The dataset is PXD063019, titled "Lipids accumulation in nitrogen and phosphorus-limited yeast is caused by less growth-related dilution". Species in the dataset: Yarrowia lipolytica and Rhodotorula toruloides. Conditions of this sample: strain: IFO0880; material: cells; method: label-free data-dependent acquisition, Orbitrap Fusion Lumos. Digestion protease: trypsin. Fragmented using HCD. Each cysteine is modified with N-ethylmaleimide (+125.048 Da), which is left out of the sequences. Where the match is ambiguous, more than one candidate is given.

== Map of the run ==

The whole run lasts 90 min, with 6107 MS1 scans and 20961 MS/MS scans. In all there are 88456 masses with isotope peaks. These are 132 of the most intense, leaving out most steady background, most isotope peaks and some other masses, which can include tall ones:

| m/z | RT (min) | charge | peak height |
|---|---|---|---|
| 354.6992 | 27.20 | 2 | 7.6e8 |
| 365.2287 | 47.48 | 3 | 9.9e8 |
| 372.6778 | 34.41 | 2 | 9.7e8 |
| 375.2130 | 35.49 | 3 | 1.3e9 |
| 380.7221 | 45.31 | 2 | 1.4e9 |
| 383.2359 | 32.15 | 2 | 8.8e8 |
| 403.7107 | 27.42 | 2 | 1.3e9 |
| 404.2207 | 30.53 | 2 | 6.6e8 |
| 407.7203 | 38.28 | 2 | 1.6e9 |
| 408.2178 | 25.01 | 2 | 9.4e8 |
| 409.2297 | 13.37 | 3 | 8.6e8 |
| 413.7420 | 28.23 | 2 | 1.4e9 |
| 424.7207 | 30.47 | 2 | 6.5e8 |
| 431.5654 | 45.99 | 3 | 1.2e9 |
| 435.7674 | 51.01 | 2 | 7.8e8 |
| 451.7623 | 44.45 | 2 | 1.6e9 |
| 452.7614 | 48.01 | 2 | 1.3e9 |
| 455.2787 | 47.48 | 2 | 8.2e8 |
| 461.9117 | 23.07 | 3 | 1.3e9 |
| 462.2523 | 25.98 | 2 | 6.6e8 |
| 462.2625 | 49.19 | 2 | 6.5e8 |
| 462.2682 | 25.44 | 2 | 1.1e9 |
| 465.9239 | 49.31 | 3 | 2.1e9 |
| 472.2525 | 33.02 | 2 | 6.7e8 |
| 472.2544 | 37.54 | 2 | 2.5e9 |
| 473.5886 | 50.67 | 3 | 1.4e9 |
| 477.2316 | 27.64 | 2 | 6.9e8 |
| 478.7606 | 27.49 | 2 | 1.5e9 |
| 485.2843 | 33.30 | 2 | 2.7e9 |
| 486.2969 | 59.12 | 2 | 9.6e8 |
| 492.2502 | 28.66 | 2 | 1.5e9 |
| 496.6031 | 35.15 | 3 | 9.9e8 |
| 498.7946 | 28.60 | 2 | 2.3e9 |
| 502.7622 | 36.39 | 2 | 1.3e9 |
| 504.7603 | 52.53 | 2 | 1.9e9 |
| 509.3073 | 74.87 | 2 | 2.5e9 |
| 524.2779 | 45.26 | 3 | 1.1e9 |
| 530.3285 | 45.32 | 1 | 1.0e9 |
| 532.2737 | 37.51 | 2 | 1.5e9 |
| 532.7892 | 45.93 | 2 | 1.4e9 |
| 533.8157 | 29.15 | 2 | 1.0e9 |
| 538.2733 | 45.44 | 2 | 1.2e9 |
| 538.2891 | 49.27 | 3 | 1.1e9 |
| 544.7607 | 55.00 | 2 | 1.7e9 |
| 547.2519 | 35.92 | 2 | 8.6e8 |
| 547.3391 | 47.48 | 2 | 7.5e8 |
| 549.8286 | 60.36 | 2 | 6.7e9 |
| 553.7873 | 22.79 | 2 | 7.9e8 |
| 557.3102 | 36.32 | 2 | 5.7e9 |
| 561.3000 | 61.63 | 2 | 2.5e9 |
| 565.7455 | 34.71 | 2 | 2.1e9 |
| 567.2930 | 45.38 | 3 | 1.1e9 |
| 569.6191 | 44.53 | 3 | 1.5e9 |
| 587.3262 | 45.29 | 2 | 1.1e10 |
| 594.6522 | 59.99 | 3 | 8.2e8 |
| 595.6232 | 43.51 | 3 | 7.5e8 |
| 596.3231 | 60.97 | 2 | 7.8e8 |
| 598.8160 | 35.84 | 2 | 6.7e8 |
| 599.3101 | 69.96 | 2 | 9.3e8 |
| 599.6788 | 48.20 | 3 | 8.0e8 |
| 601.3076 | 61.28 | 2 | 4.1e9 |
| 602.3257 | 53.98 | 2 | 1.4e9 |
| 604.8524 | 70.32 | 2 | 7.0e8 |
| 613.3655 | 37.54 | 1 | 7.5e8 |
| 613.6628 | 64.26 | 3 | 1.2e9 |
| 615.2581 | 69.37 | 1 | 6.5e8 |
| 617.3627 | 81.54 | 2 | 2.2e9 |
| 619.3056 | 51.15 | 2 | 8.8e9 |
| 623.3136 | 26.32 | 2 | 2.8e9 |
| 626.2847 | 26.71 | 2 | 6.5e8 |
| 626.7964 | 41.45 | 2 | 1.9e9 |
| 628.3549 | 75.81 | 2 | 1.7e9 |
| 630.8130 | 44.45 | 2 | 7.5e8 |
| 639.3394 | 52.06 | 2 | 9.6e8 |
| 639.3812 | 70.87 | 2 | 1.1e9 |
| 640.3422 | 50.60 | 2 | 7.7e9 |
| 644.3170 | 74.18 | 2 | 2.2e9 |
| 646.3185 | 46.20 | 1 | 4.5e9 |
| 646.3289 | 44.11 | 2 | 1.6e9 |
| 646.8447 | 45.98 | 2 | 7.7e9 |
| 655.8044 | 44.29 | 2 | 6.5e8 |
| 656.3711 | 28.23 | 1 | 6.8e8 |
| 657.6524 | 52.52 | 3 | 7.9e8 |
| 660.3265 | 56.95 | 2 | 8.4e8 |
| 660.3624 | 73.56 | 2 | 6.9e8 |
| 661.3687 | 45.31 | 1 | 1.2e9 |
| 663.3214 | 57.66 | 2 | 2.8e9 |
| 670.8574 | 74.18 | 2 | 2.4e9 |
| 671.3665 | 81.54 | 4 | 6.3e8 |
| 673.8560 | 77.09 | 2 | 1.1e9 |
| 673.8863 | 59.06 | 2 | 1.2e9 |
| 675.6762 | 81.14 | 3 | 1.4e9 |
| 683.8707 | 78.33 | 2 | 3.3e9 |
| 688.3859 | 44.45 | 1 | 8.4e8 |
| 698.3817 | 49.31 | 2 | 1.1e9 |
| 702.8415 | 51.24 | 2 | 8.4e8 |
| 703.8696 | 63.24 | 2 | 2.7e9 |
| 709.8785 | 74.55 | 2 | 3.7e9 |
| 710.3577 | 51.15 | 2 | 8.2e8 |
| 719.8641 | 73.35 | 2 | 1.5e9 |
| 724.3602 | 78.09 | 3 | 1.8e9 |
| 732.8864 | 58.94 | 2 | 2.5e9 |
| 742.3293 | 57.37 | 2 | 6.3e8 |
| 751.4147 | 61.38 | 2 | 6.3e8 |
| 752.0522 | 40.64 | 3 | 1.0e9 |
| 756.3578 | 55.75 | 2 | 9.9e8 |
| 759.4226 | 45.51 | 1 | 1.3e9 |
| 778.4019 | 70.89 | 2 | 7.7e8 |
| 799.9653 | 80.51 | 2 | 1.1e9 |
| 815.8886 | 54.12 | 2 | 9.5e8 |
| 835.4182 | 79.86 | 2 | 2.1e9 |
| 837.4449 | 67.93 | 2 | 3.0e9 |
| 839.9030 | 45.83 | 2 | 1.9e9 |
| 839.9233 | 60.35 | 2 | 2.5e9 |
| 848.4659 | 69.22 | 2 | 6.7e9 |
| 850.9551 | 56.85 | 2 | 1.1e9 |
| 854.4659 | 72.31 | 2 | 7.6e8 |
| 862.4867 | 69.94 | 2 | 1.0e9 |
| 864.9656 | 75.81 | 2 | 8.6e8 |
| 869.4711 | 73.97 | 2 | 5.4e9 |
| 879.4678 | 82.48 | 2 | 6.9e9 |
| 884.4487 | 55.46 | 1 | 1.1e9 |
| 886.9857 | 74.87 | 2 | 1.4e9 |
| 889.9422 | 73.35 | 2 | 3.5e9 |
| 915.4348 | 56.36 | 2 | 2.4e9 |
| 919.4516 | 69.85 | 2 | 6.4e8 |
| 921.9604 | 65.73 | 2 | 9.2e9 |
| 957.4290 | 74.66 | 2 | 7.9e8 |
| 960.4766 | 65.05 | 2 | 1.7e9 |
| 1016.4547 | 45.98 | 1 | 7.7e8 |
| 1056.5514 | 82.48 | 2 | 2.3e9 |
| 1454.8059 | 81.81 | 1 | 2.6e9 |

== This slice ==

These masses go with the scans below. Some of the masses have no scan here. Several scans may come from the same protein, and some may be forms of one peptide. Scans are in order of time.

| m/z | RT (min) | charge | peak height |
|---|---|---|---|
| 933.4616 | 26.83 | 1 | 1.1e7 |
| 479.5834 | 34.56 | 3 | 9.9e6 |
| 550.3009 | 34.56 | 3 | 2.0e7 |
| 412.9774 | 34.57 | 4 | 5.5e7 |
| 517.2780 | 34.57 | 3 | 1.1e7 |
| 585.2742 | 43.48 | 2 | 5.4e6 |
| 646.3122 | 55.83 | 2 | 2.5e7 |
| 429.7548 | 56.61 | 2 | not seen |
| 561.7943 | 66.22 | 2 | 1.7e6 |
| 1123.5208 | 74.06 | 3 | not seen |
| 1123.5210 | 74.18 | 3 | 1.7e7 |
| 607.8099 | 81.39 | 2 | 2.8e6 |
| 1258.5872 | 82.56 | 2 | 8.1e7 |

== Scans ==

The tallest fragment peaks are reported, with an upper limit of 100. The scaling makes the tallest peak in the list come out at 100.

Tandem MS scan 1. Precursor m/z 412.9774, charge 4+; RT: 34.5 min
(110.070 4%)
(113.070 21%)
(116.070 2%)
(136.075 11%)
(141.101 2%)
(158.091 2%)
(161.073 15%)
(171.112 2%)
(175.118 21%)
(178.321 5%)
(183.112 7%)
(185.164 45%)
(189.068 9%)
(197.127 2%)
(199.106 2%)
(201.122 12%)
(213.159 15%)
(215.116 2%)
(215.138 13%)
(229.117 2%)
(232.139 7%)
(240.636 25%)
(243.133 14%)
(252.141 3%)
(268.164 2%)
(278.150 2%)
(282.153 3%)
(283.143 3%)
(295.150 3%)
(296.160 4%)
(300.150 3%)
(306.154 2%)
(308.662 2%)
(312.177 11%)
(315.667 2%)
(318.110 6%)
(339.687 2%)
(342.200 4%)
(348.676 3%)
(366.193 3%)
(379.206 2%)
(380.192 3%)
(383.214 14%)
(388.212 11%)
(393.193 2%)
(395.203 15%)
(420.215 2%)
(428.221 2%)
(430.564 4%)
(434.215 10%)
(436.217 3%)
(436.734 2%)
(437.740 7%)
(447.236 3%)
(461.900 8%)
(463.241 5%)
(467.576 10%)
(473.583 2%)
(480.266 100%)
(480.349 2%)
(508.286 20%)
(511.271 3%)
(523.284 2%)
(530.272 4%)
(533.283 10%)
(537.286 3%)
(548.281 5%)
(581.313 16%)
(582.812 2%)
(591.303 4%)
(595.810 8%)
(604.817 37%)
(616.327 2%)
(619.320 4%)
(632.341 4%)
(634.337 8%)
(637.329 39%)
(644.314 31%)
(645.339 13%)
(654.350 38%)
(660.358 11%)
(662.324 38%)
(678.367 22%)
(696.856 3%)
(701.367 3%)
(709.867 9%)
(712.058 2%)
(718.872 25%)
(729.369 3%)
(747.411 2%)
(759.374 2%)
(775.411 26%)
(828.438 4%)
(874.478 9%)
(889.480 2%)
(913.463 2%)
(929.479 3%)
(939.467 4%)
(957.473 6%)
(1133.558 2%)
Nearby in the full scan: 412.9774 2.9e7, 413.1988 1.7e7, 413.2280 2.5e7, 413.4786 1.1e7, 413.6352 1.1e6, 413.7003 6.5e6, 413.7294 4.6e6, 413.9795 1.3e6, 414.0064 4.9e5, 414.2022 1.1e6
Proposed peptides:
1. VLEVYRNPPTPAHR 99%
From: Aminopeptidase (FGENESH: predicted gene_1.624, A0A0K3C7F8)
Ion assignments: 110.070 = imm H, 136.075 = imm Y, 158.091 = y1-NH3, 171.112 = int. PT-CO, 175.118 = y1, 185.164 = a2, 199.106 = int. PT, 201.122 = int. EV-CO, 213.159 = b2, 215.138 = int. LE-CO, 229.117 = int. EV, 240.636 = y4^2+, 243.133 = int. LE, 278.150 = int. PPT-H2O, 282.153 = y5-H2O^2+, 295.150 = y2-NH3, 296.160 = int. PPT, 306.154 = int. PAH, 312.177 = y2, 339.687 = y6^2+, 342.200 = b3, 379.206 = y7-H2O^2+, 383.214 = y3, 388.212 = y7^2+, 434.215 = int. YRN, 437.740 = b7^2+, 463.241 = y4-NH3, 480.266 = y4, 523.284 = y9^2+, 533.283 = int. VYRN, 548.281 = int. EVYR, 581.313 = y5, 595.810 = y10-H2O^2+, 604.817 = y10^2+, 645.339 = y11-H2O^2+, 654.350 = y11^2+, 660.358 = y6-H2O, 678.367 = y6, 709.867 = y12-H2O^2+, 718.872 = y12^2+, 729.369 = b13-NH3^2+, 775.411 = y7, 874.478 = b7
Likely co-fragmented peptide: GMELYGR, 2+, precursor 413.20. Ions: 189.068 = b2, 232.139 = y2, 318.110 = b3, 395.203 = y3, 508.286 = y4, 637.329 = y5

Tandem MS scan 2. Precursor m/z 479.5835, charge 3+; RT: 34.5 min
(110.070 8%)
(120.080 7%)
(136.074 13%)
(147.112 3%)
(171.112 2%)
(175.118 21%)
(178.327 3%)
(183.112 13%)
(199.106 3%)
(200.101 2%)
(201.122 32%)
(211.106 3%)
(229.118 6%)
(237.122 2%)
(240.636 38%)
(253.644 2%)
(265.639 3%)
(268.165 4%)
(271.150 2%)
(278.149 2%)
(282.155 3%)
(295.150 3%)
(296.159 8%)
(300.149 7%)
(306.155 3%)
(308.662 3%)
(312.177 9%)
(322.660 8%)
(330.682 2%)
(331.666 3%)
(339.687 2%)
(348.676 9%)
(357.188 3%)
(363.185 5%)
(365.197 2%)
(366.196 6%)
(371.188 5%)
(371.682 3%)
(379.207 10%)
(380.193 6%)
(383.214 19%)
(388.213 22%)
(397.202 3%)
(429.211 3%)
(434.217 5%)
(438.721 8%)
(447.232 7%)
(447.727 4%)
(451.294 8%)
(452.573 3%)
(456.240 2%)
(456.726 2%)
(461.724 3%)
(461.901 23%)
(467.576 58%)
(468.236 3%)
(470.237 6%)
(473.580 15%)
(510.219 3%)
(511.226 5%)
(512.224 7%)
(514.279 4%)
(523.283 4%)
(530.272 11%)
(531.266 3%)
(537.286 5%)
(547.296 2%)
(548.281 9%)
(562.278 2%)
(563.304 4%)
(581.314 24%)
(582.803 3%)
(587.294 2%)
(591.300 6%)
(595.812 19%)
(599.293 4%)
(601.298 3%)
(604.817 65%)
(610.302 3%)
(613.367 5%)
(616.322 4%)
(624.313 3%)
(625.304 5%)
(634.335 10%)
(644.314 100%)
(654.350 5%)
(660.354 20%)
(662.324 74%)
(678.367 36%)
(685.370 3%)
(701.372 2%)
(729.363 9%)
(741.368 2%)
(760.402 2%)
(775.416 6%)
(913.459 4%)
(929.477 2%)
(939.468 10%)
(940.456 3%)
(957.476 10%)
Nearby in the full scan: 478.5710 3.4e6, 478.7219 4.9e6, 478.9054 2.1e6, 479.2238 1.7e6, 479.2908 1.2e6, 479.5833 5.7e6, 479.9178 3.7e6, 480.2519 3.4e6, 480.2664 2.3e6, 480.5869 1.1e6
Compared with scan 1, this peptide measures about 212.15 Da lighter. The two peak together, so the shorter may have broken off the longer in the ion source. Shared peaks include that scan's y5, y6, y6^2+, y7, y7^2+, y9^2+, y10^2+ and y11^2+. Shifted by that mass, divided by the ion's charge: scan 1's b7 to 662.324 (b5 here), b7^2+ to 331.666 (b5^2+ here).
Proposed peptides:
1. EVYRNPPTPAHR 99%
From: Aminopeptidase (FGENESH: predicted gene_1.624, A0A0K3C7F8)
Ion assignments: 110.070 = imm H, 136.074 = imm Y, 171.112 = int. PT-CO, 175.118 = y1, 199.106 = int. PT, 201.122 = a2, 211.106 = b2-H2O, 229.118 = b2, 240.636 = y4^2+, 265.639 = b4-H2O^2+, 271.150 = int. RN, 278.149 = int. PPT-H2O, 282.155 = y5-H2O^2+, 295.150 = y2-NH3, 296.159 = int. PPT, 306.155 = int. PAH, 312.177 = y2, 322.660 = b5-H2O^2+, 330.682 = y6-H2O^2+, 331.666 = b5^2+, 339.687 = y6^2+, 371.188 = b6-H2O^2+, 371.682 = b6-NH3^2+, 379.207 = y7-H2O^2+, 380.193 = b6^2+, 383.214 = y3, 388.213 = y7^2+, 434.217 = int. YRN, 470.237 = b8-H2O^2+, 473.580 = p-H2O^3+, 514.279 = y9-H2O^2+, 523.283 = y9^2+, 530.272 = b4-H2O, 531.266 = int. YRNP, 548.281 = b4, 563.304 = y5-H2O, 581.314 = y5, 595.812 = y10-H2O^2+, 604.817 = y10^2+, 644.314 = b5-H2O, 654.350 = y11^2+, 660.354 = y6-H2O, 662.324 = b5, 678.367 = y6, 741.368 = b6-H2O, 775.416 = y7, 929.477 = a8, 939.468 = b8-H2O, 940.456 = b8-NH3, 957.476 = b8

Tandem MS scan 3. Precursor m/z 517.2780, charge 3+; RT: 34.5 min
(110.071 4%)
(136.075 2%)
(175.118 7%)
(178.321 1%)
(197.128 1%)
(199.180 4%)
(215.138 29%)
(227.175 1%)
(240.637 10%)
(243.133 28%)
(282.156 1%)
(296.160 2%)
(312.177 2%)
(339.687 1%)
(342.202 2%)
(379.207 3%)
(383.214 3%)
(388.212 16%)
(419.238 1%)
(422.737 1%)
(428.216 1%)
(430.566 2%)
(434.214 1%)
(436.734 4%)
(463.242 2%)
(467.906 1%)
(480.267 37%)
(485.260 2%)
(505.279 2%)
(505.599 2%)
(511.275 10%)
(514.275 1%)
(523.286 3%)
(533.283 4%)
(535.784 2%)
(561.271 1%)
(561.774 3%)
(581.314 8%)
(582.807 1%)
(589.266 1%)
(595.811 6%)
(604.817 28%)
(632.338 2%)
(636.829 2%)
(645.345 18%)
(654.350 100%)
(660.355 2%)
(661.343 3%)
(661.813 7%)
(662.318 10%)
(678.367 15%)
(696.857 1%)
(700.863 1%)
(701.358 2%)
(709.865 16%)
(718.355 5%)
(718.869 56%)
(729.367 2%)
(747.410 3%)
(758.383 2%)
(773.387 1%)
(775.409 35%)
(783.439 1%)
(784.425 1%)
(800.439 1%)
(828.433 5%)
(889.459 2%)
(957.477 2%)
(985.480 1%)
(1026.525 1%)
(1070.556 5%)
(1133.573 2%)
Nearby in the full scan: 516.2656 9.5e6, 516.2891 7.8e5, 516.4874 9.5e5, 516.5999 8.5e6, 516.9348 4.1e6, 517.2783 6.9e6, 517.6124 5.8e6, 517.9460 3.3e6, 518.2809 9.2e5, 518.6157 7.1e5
Compared with scan 1, this peptide measures about 99.07 Da lighter. The two peak together, so the shorter may have broken off the longer in the ion source. Shared peaks include scan 1's y4^2+, y5, y6, y6^2+, y9^2+, y10^2+, y11^2+ and y12^2+. Shifted by that mass, divided by the ion's charge: that scan's b3 to 243.133 (b2 here), b7 to 775.409 (b6 here), b7^2+ to 388.212 (b6^2+ here).
Proposed peptides:
1. LEVYRNPPTPAHR 99%
From: Aminopeptidase (FGENESH: predicted gene_1.624, A0A0K3C7F8)
Ion assignments: 110.071 = imm H, 136.075 = imm Y, 175.118 = y1, 215.138 = a2, 240.637 = y4^2+, 243.133 = b2, 282.156 = y5-H2O^2+, 296.160 = int. PPT, 312.177 = y2, 339.687 = y6^2+, 342.202 = b3, 383.214 = y3, 388.212 = b6^2+, 419.238 = int. VYR, 428.216 = b7-NH3^2+, 434.214 = int. YRN, 436.734 = b7^2+, 463.242 = y4-NH3, 480.267 = y4, 485.260 = b8^2+, 511.275 = p-H2O^3+, 514.275 = y9-H2O^2+, 523.286 = y9^2+, 533.283 = int. VYRN, 535.784 = b9^2+, 581.314 = y5, 595.811 = y10-H2O^2+, 604.817 = y10^2+, 645.345 = y11-H2O^2+, 654.350 = y11^2+, 660.355 = y6-H2O, 661.343 = y6-NH3, 678.367 = y6, 709.865 = y12-H2O^2+, 718.869 = y12^2+, 747.410 = a6, 758.383 = b6-NH3, 775.409 = b6, 889.459 = y8, 1070.556 = b9

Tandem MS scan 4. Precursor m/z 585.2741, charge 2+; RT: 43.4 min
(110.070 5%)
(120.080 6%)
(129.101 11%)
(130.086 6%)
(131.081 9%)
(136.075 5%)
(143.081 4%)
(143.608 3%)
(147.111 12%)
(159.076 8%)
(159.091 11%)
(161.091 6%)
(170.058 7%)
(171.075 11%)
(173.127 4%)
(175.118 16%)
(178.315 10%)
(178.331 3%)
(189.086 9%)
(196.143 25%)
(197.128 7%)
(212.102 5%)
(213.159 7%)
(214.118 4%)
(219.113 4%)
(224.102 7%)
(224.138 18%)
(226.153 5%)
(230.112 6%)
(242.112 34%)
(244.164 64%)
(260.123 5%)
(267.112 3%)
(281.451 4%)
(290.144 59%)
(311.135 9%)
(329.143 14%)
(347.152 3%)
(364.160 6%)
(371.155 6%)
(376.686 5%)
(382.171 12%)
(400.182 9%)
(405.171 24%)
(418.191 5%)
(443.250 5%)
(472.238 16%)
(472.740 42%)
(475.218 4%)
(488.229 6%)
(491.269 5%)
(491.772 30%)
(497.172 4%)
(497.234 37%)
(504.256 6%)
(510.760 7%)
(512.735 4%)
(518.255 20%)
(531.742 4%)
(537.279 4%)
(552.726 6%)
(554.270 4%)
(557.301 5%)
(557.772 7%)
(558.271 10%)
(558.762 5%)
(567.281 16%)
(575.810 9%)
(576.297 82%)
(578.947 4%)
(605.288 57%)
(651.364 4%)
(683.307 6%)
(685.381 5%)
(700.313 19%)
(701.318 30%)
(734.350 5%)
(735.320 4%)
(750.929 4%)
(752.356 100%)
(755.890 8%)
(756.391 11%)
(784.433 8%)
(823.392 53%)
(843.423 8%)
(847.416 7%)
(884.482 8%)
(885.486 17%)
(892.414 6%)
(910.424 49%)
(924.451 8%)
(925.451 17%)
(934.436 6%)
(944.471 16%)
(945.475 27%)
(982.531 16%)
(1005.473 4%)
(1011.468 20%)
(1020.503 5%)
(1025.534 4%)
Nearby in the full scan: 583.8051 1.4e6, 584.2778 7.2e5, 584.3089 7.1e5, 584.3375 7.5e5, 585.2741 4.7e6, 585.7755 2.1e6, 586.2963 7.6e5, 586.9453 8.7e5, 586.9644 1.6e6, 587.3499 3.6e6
Proposed peptides:
1. ASTSAFSLN[Deamidated]DR 99%
From: Aminopeptidase (FGENESH: predicted gene_1.624, A0A0K3C7F8)
Ion assignments: 120.080 = imm F, 131.081 = a2, 159.076 = b2, 175.118 = y1, 242.112 = b3-H2O, 260.123 = b3, 290.144 = y2, 329.143 = b4-H2O, 347.152 = b4, 400.182 = b5-H2O, 405.171 = y3, 418.191 = b5, 497.234 = y9-H2O^2+, 518.255 = y4, 605.288 = y5, 734.350 = y6-H2O, 752.356 = y6, 823.392 = y7, 892.414 = y8-H2O, 910.424 = y8, 1011.468 = y9

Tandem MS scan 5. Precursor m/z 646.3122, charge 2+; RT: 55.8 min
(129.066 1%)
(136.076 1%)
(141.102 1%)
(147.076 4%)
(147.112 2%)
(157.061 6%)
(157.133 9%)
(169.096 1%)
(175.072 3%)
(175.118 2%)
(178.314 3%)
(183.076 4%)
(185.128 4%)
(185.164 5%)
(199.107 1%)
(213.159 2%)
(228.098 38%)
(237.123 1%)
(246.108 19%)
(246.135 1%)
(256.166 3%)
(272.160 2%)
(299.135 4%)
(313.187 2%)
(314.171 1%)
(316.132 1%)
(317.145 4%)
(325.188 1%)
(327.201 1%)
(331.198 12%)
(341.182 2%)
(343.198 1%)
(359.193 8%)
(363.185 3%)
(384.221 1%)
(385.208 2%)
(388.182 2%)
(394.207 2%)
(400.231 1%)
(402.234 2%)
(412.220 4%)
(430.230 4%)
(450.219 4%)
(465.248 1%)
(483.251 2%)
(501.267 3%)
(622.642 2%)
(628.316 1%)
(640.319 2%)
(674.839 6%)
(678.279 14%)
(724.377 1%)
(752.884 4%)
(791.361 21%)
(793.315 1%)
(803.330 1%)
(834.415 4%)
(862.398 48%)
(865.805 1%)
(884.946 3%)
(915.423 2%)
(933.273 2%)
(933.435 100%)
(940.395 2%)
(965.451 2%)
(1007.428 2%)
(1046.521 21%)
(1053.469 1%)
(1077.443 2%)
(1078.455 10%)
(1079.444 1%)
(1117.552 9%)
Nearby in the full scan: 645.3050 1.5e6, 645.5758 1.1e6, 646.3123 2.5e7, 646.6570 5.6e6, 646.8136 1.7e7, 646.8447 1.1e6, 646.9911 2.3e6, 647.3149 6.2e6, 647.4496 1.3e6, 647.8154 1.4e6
Proposed peptides:
1. SSAIAALCSSEK 99%
From: Aminopeptidase (FGENESH: predicted gene_1.624, A0A0K3C7F8)
Ion assignments: 147.076 = a2, 147.112 = y1, 157.061 = b2-H2O, 157.133 = int. AI-CO, 175.072 = b2, 185.128 = int. AI, 228.098 = b3-H2O, 246.108 = b3, 256.166 = int. AIA, 272.160 = int. SAI, 327.201 = int. AIAA, 331.198 = a4, 341.182 = b4-H2O, 343.198 = int. SAIA, 359.193 = b4, 363.185 = y3, 402.234 = a5, 412.220 = b5-H2O, 430.230 = b5, 450.219 = y4, 483.251 = b6-H2O, 501.267 = b6, 678.279 = y5, 791.361 = y6, 862.398 = y7, 915.423 = y8-H2O, 933.435 = y8, 1046.521 = y9, 1117.552 = y10

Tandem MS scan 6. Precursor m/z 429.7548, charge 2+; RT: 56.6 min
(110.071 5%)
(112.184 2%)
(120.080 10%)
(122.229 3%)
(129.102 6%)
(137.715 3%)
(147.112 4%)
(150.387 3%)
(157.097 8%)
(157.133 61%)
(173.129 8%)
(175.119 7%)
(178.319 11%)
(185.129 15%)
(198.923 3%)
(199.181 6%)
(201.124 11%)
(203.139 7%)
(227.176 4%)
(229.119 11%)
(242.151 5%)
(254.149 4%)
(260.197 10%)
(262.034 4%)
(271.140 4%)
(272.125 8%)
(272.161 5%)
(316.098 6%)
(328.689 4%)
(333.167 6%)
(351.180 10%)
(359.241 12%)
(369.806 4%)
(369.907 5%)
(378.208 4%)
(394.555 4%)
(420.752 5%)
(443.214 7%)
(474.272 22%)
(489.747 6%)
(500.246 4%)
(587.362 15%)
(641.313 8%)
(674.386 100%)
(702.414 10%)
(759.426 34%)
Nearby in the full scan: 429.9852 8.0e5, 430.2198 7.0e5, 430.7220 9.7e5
Proposed peptides:
1. ALSLDALR 95%
From: Aminopeptidase (FGENESH: predicted gene_1.624, A0A0K3C7F8)
Ion assignments: 157.133 = a2, 173.129 = int. LS-CO, 175.119 = y1, 185.129 = b2, 201.124 = int. LS, 229.119 = int. LD, 254.149 = b3-H2O, 272.161 = b3, 328.689 = y6-H2O^2+, 359.241 = y3, 420.752 = p-H2O^2+, 474.272 = y4, 674.386 = y6

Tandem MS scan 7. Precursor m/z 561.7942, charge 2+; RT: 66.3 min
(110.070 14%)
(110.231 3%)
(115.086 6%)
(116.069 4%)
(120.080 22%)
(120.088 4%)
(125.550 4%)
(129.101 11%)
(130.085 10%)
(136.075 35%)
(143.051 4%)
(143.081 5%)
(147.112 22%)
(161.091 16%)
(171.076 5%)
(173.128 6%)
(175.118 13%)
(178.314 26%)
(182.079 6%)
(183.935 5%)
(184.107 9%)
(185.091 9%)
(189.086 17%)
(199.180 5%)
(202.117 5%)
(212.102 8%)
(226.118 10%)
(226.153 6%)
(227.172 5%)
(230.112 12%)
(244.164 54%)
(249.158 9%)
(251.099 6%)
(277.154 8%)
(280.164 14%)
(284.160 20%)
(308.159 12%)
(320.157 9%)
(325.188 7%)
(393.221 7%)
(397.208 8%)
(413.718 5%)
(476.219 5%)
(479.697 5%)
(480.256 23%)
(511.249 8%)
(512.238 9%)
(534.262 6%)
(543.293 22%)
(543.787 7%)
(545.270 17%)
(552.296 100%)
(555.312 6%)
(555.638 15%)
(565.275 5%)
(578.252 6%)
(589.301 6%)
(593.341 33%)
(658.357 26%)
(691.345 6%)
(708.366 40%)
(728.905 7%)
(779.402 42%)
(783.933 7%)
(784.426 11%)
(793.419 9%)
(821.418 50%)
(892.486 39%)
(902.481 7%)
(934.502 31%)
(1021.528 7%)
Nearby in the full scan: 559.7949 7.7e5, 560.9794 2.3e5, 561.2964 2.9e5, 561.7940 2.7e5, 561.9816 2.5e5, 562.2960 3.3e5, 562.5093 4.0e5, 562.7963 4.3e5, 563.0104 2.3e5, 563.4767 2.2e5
Proposed peptides:
1. TSLYLWDPK 99%
From: Aminopeptidase (FGENESH: predicted gene_1.624, A0A0K3C7F8)
Ion assignments: 129.101 = y1-H2O, 130.085 = y1-NH3, 136.075 = imm Y, 147.112 = y1, 161.091 = a2, 171.076 = b2-H2O, 189.086 = b2, 226.153 = y2-H2O, 244.164 = y2, 284.160 = b3-H2O, 545.270 = y4, 658.357 = y5, 821.418 = y6, 934.502 = y7, 1021.528 = y8

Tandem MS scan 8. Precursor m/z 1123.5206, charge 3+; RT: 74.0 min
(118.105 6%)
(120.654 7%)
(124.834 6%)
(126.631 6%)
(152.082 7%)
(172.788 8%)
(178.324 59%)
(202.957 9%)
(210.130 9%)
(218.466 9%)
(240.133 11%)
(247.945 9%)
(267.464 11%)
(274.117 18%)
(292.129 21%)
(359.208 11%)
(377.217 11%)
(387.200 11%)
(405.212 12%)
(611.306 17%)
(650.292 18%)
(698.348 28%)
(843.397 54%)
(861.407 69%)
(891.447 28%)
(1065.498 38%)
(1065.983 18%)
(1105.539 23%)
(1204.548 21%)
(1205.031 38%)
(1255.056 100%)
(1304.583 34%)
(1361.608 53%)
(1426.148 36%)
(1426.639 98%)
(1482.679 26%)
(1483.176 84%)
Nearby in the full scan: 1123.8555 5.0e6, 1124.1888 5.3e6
Proposed peptides:
1. FGSILENVTYDYATREPNYEDTGITENTR 90%
From: Phosphoenolpyruvate carboxykinase (ATP) (AAT19DRAFT_10841, A0A2S9ZY59)
Ion assignments: 274.117 = b3-H2O, 292.129 = b3, 377.217 = a4, 387.200 = b4-H2O, 405.212 = b4, 891.447 = y8, 1065.498 = y18^2+, 1204.548 = y20^2+, 1255.056 = y21^2+, 1304.583 = y22^2+, 1361.608 = y23^2+, 1426.148 = y24^2+, 1426.639 = y24^2+ isotope, 1482.679 = y25^2+, 1483.176 = y25^2+ isotope

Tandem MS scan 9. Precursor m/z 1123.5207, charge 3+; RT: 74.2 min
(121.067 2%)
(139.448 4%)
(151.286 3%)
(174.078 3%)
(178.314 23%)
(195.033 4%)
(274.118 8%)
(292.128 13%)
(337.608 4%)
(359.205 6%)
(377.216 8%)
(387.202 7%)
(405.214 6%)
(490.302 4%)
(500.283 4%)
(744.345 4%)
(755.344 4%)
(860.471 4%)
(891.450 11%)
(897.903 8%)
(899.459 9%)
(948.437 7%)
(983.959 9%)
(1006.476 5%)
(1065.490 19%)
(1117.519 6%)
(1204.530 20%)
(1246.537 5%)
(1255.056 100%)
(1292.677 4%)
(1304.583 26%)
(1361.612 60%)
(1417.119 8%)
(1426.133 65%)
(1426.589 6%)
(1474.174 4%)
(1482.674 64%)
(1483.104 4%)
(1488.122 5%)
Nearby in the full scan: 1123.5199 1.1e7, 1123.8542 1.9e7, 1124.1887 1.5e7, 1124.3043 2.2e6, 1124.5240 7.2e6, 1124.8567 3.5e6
The same precursor as scan 8 and at about the same time. Recurring here: scan 8's y8, y18^2+, y20^2+, y21^2+, y22^2+, y23^2+, y24^2+ and y25^2+.
Proposed peptides:
1. FGSILENVTYDYATREPNYEDTGITENTR 99%
From: Phosphoenolpyruvate carboxykinase (ATP) (AAT19DRAFT_10841, A0A2S9ZY59)
Ion assignments: 274.118 = b3-H2O, 292.128 = b3, 377.216 = a4, 387.202 = b4-H2O, 405.214 = b4, 500.283 = b5-H2O, 755.344 = y13^2+, 891.450 = y8, 948.437 = y16^2+, 983.959 = y17^2+, 1006.476 = y9, 1065.490 = y18^2+, 1117.519 = b19^2+, 1204.530 = y20^2+, 1246.537 = y21-NH3^2+, 1255.056 = y21^2+, 1304.583 = y22^2+, 1361.612 = y23^2+, 1426.133 = y24^2+, 1482.674 = y25^2+

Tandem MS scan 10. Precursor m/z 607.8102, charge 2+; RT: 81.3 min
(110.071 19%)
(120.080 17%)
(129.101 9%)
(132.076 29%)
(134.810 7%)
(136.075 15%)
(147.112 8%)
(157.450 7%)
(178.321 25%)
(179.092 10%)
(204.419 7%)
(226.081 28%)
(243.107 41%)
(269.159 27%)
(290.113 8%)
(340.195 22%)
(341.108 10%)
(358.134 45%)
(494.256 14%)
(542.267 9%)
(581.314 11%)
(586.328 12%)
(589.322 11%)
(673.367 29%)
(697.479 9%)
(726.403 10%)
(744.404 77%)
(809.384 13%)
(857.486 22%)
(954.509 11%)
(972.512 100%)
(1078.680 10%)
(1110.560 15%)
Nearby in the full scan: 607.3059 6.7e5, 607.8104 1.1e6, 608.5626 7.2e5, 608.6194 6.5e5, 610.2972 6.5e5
Proposed peptides:
1. NQDIASFVAHL 99%
From: Aminopeptidase (FGENESH: predicted gene_1.624, A0A0K3C7F8)
Ion assignments: 110.071 = imm H, 120.080 = imm F, 226.081 = b2-NH3, 243.107 = b2, 269.159 = y2, 340.195 = y3, 341.108 = b3-NH3, 358.134 = b3, 586.328 = y5, 673.367 = y6, 726.403 = y7-H2O, 744.404 = y7, 857.486 = y8, 954.509 = y9-H2O, 972.512 = y9

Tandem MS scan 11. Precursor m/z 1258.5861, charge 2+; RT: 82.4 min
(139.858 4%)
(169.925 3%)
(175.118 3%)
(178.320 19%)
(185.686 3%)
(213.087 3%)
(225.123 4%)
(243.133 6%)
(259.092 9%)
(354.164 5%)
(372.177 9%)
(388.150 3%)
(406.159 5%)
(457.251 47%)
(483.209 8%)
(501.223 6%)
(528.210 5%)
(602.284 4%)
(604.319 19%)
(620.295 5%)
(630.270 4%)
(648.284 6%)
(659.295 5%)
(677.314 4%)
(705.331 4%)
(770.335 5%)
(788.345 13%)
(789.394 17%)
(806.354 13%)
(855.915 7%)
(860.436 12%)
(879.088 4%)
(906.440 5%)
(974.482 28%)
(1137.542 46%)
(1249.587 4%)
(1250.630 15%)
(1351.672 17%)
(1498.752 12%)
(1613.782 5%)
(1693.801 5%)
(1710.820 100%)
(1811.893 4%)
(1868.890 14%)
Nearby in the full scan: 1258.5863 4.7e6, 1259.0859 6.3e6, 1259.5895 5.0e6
Proposed peptides:
1. ELEEFGTPDFTIYNAGQFPANR 99%
From: Phosphoenolpyruvate carboxykinase (ATP) (AAT19DRAFT_10841, A0A2S9ZY59)
Ion assignments: 175.118 = y1, 213.087 = int. PD, 225.123 = b2-H2O, 243.133 = b2, 259.092 = int. EE, 354.164 = b3-H2O, 372.177 = b3, 388.150 = int. EEF-H2O, 406.159 = int. EEF, 457.251 = y4, 483.209 = b4-H2O, 501.223 = b4, 604.319 = y5, 620.295 = a5, 630.270 = b5-H2O, 648.284 = b5, 788.345 = b7-H2O, 789.394 = y7, 806.354 = b7, 855.915 = y15^2+, 860.436 = y8, 906.440 = y16^2+, 974.482 = y9, 1137.542 = y10, 1249.587 = p-H2O^2+, 1250.630 = y11, 1351.672 = y12, 1498.752 = y13, 1613.782 = y14, 1693.801 = y15-NH3, 1710.820 = y15, 1811.893 = y16, 1868.890 = y17

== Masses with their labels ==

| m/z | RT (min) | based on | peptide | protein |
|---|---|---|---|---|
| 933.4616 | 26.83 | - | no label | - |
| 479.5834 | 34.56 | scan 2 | EVYRNPPTPAHR | Aminopeptidase (A0A0K3C7F8) |
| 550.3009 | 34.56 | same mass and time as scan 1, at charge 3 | VLEVYRNPPTPAHR | Aminopeptidase (A0A0K3C7F8) |
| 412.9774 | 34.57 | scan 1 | VLEVYRNPPTPAHR | Aminopeptidase (A0A0K3C7F8) |
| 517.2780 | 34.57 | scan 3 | LEVYRNPPTPAHR | Aminopeptidase (A0A0K3C7F8) |
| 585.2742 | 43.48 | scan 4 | ASTSAFSLN[Deamidated]DR | Aminopeptidase (A0A0K3C7F8) |
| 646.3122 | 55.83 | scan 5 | SSAIAALCSSEK | Aminopeptidase (A0A0K3C7F8) |
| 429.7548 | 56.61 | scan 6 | ALSLDALR | Aminopeptidase (A0A0K3C7F8) |
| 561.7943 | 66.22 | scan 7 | TSLYLWDPK | Aminopeptidase (A0A0K3C7F8) |
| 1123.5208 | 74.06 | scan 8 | FGSILENVTYDYATREPNYEDTGITENTR | Phosphoenolpyruvate carboxykinase (ATP) (A0A2S9ZY59) |
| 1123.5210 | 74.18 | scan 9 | FGSILENVTYDYATREPNYEDTGITENTR | Phosphoenolpyruvate carboxykinase (ATP) (A0A2S9ZY59) |
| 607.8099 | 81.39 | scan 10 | NQDIASFVAHL | Aminopeptidase (A0A0K3C7F8) |
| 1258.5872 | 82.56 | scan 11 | ELEEFGTPDFTIYNAGQFPANR | Phosphoenolpyruvate carboxykinase (ATP) (A0A2S9ZY59) |

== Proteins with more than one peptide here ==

- Scans 1, 2, 3, 4, 5, 6, 7 and 10: 8 peptides of Aminopeptidase (FGENESH: predicted gene_1.624, A0A0K3C7F8). These scans cover residues 344-352, 424-431, 624-634, 786-811 and 829-839 of its 938 residues.
- Scans 8, 9 and 11: 2 peptides of Phosphoenolpyruvate carboxykinase (ATP) (AAT19DRAFT_10841, A0A2S9ZY59). These scans cover residues 276-297 and 424-452 of its 662 residues.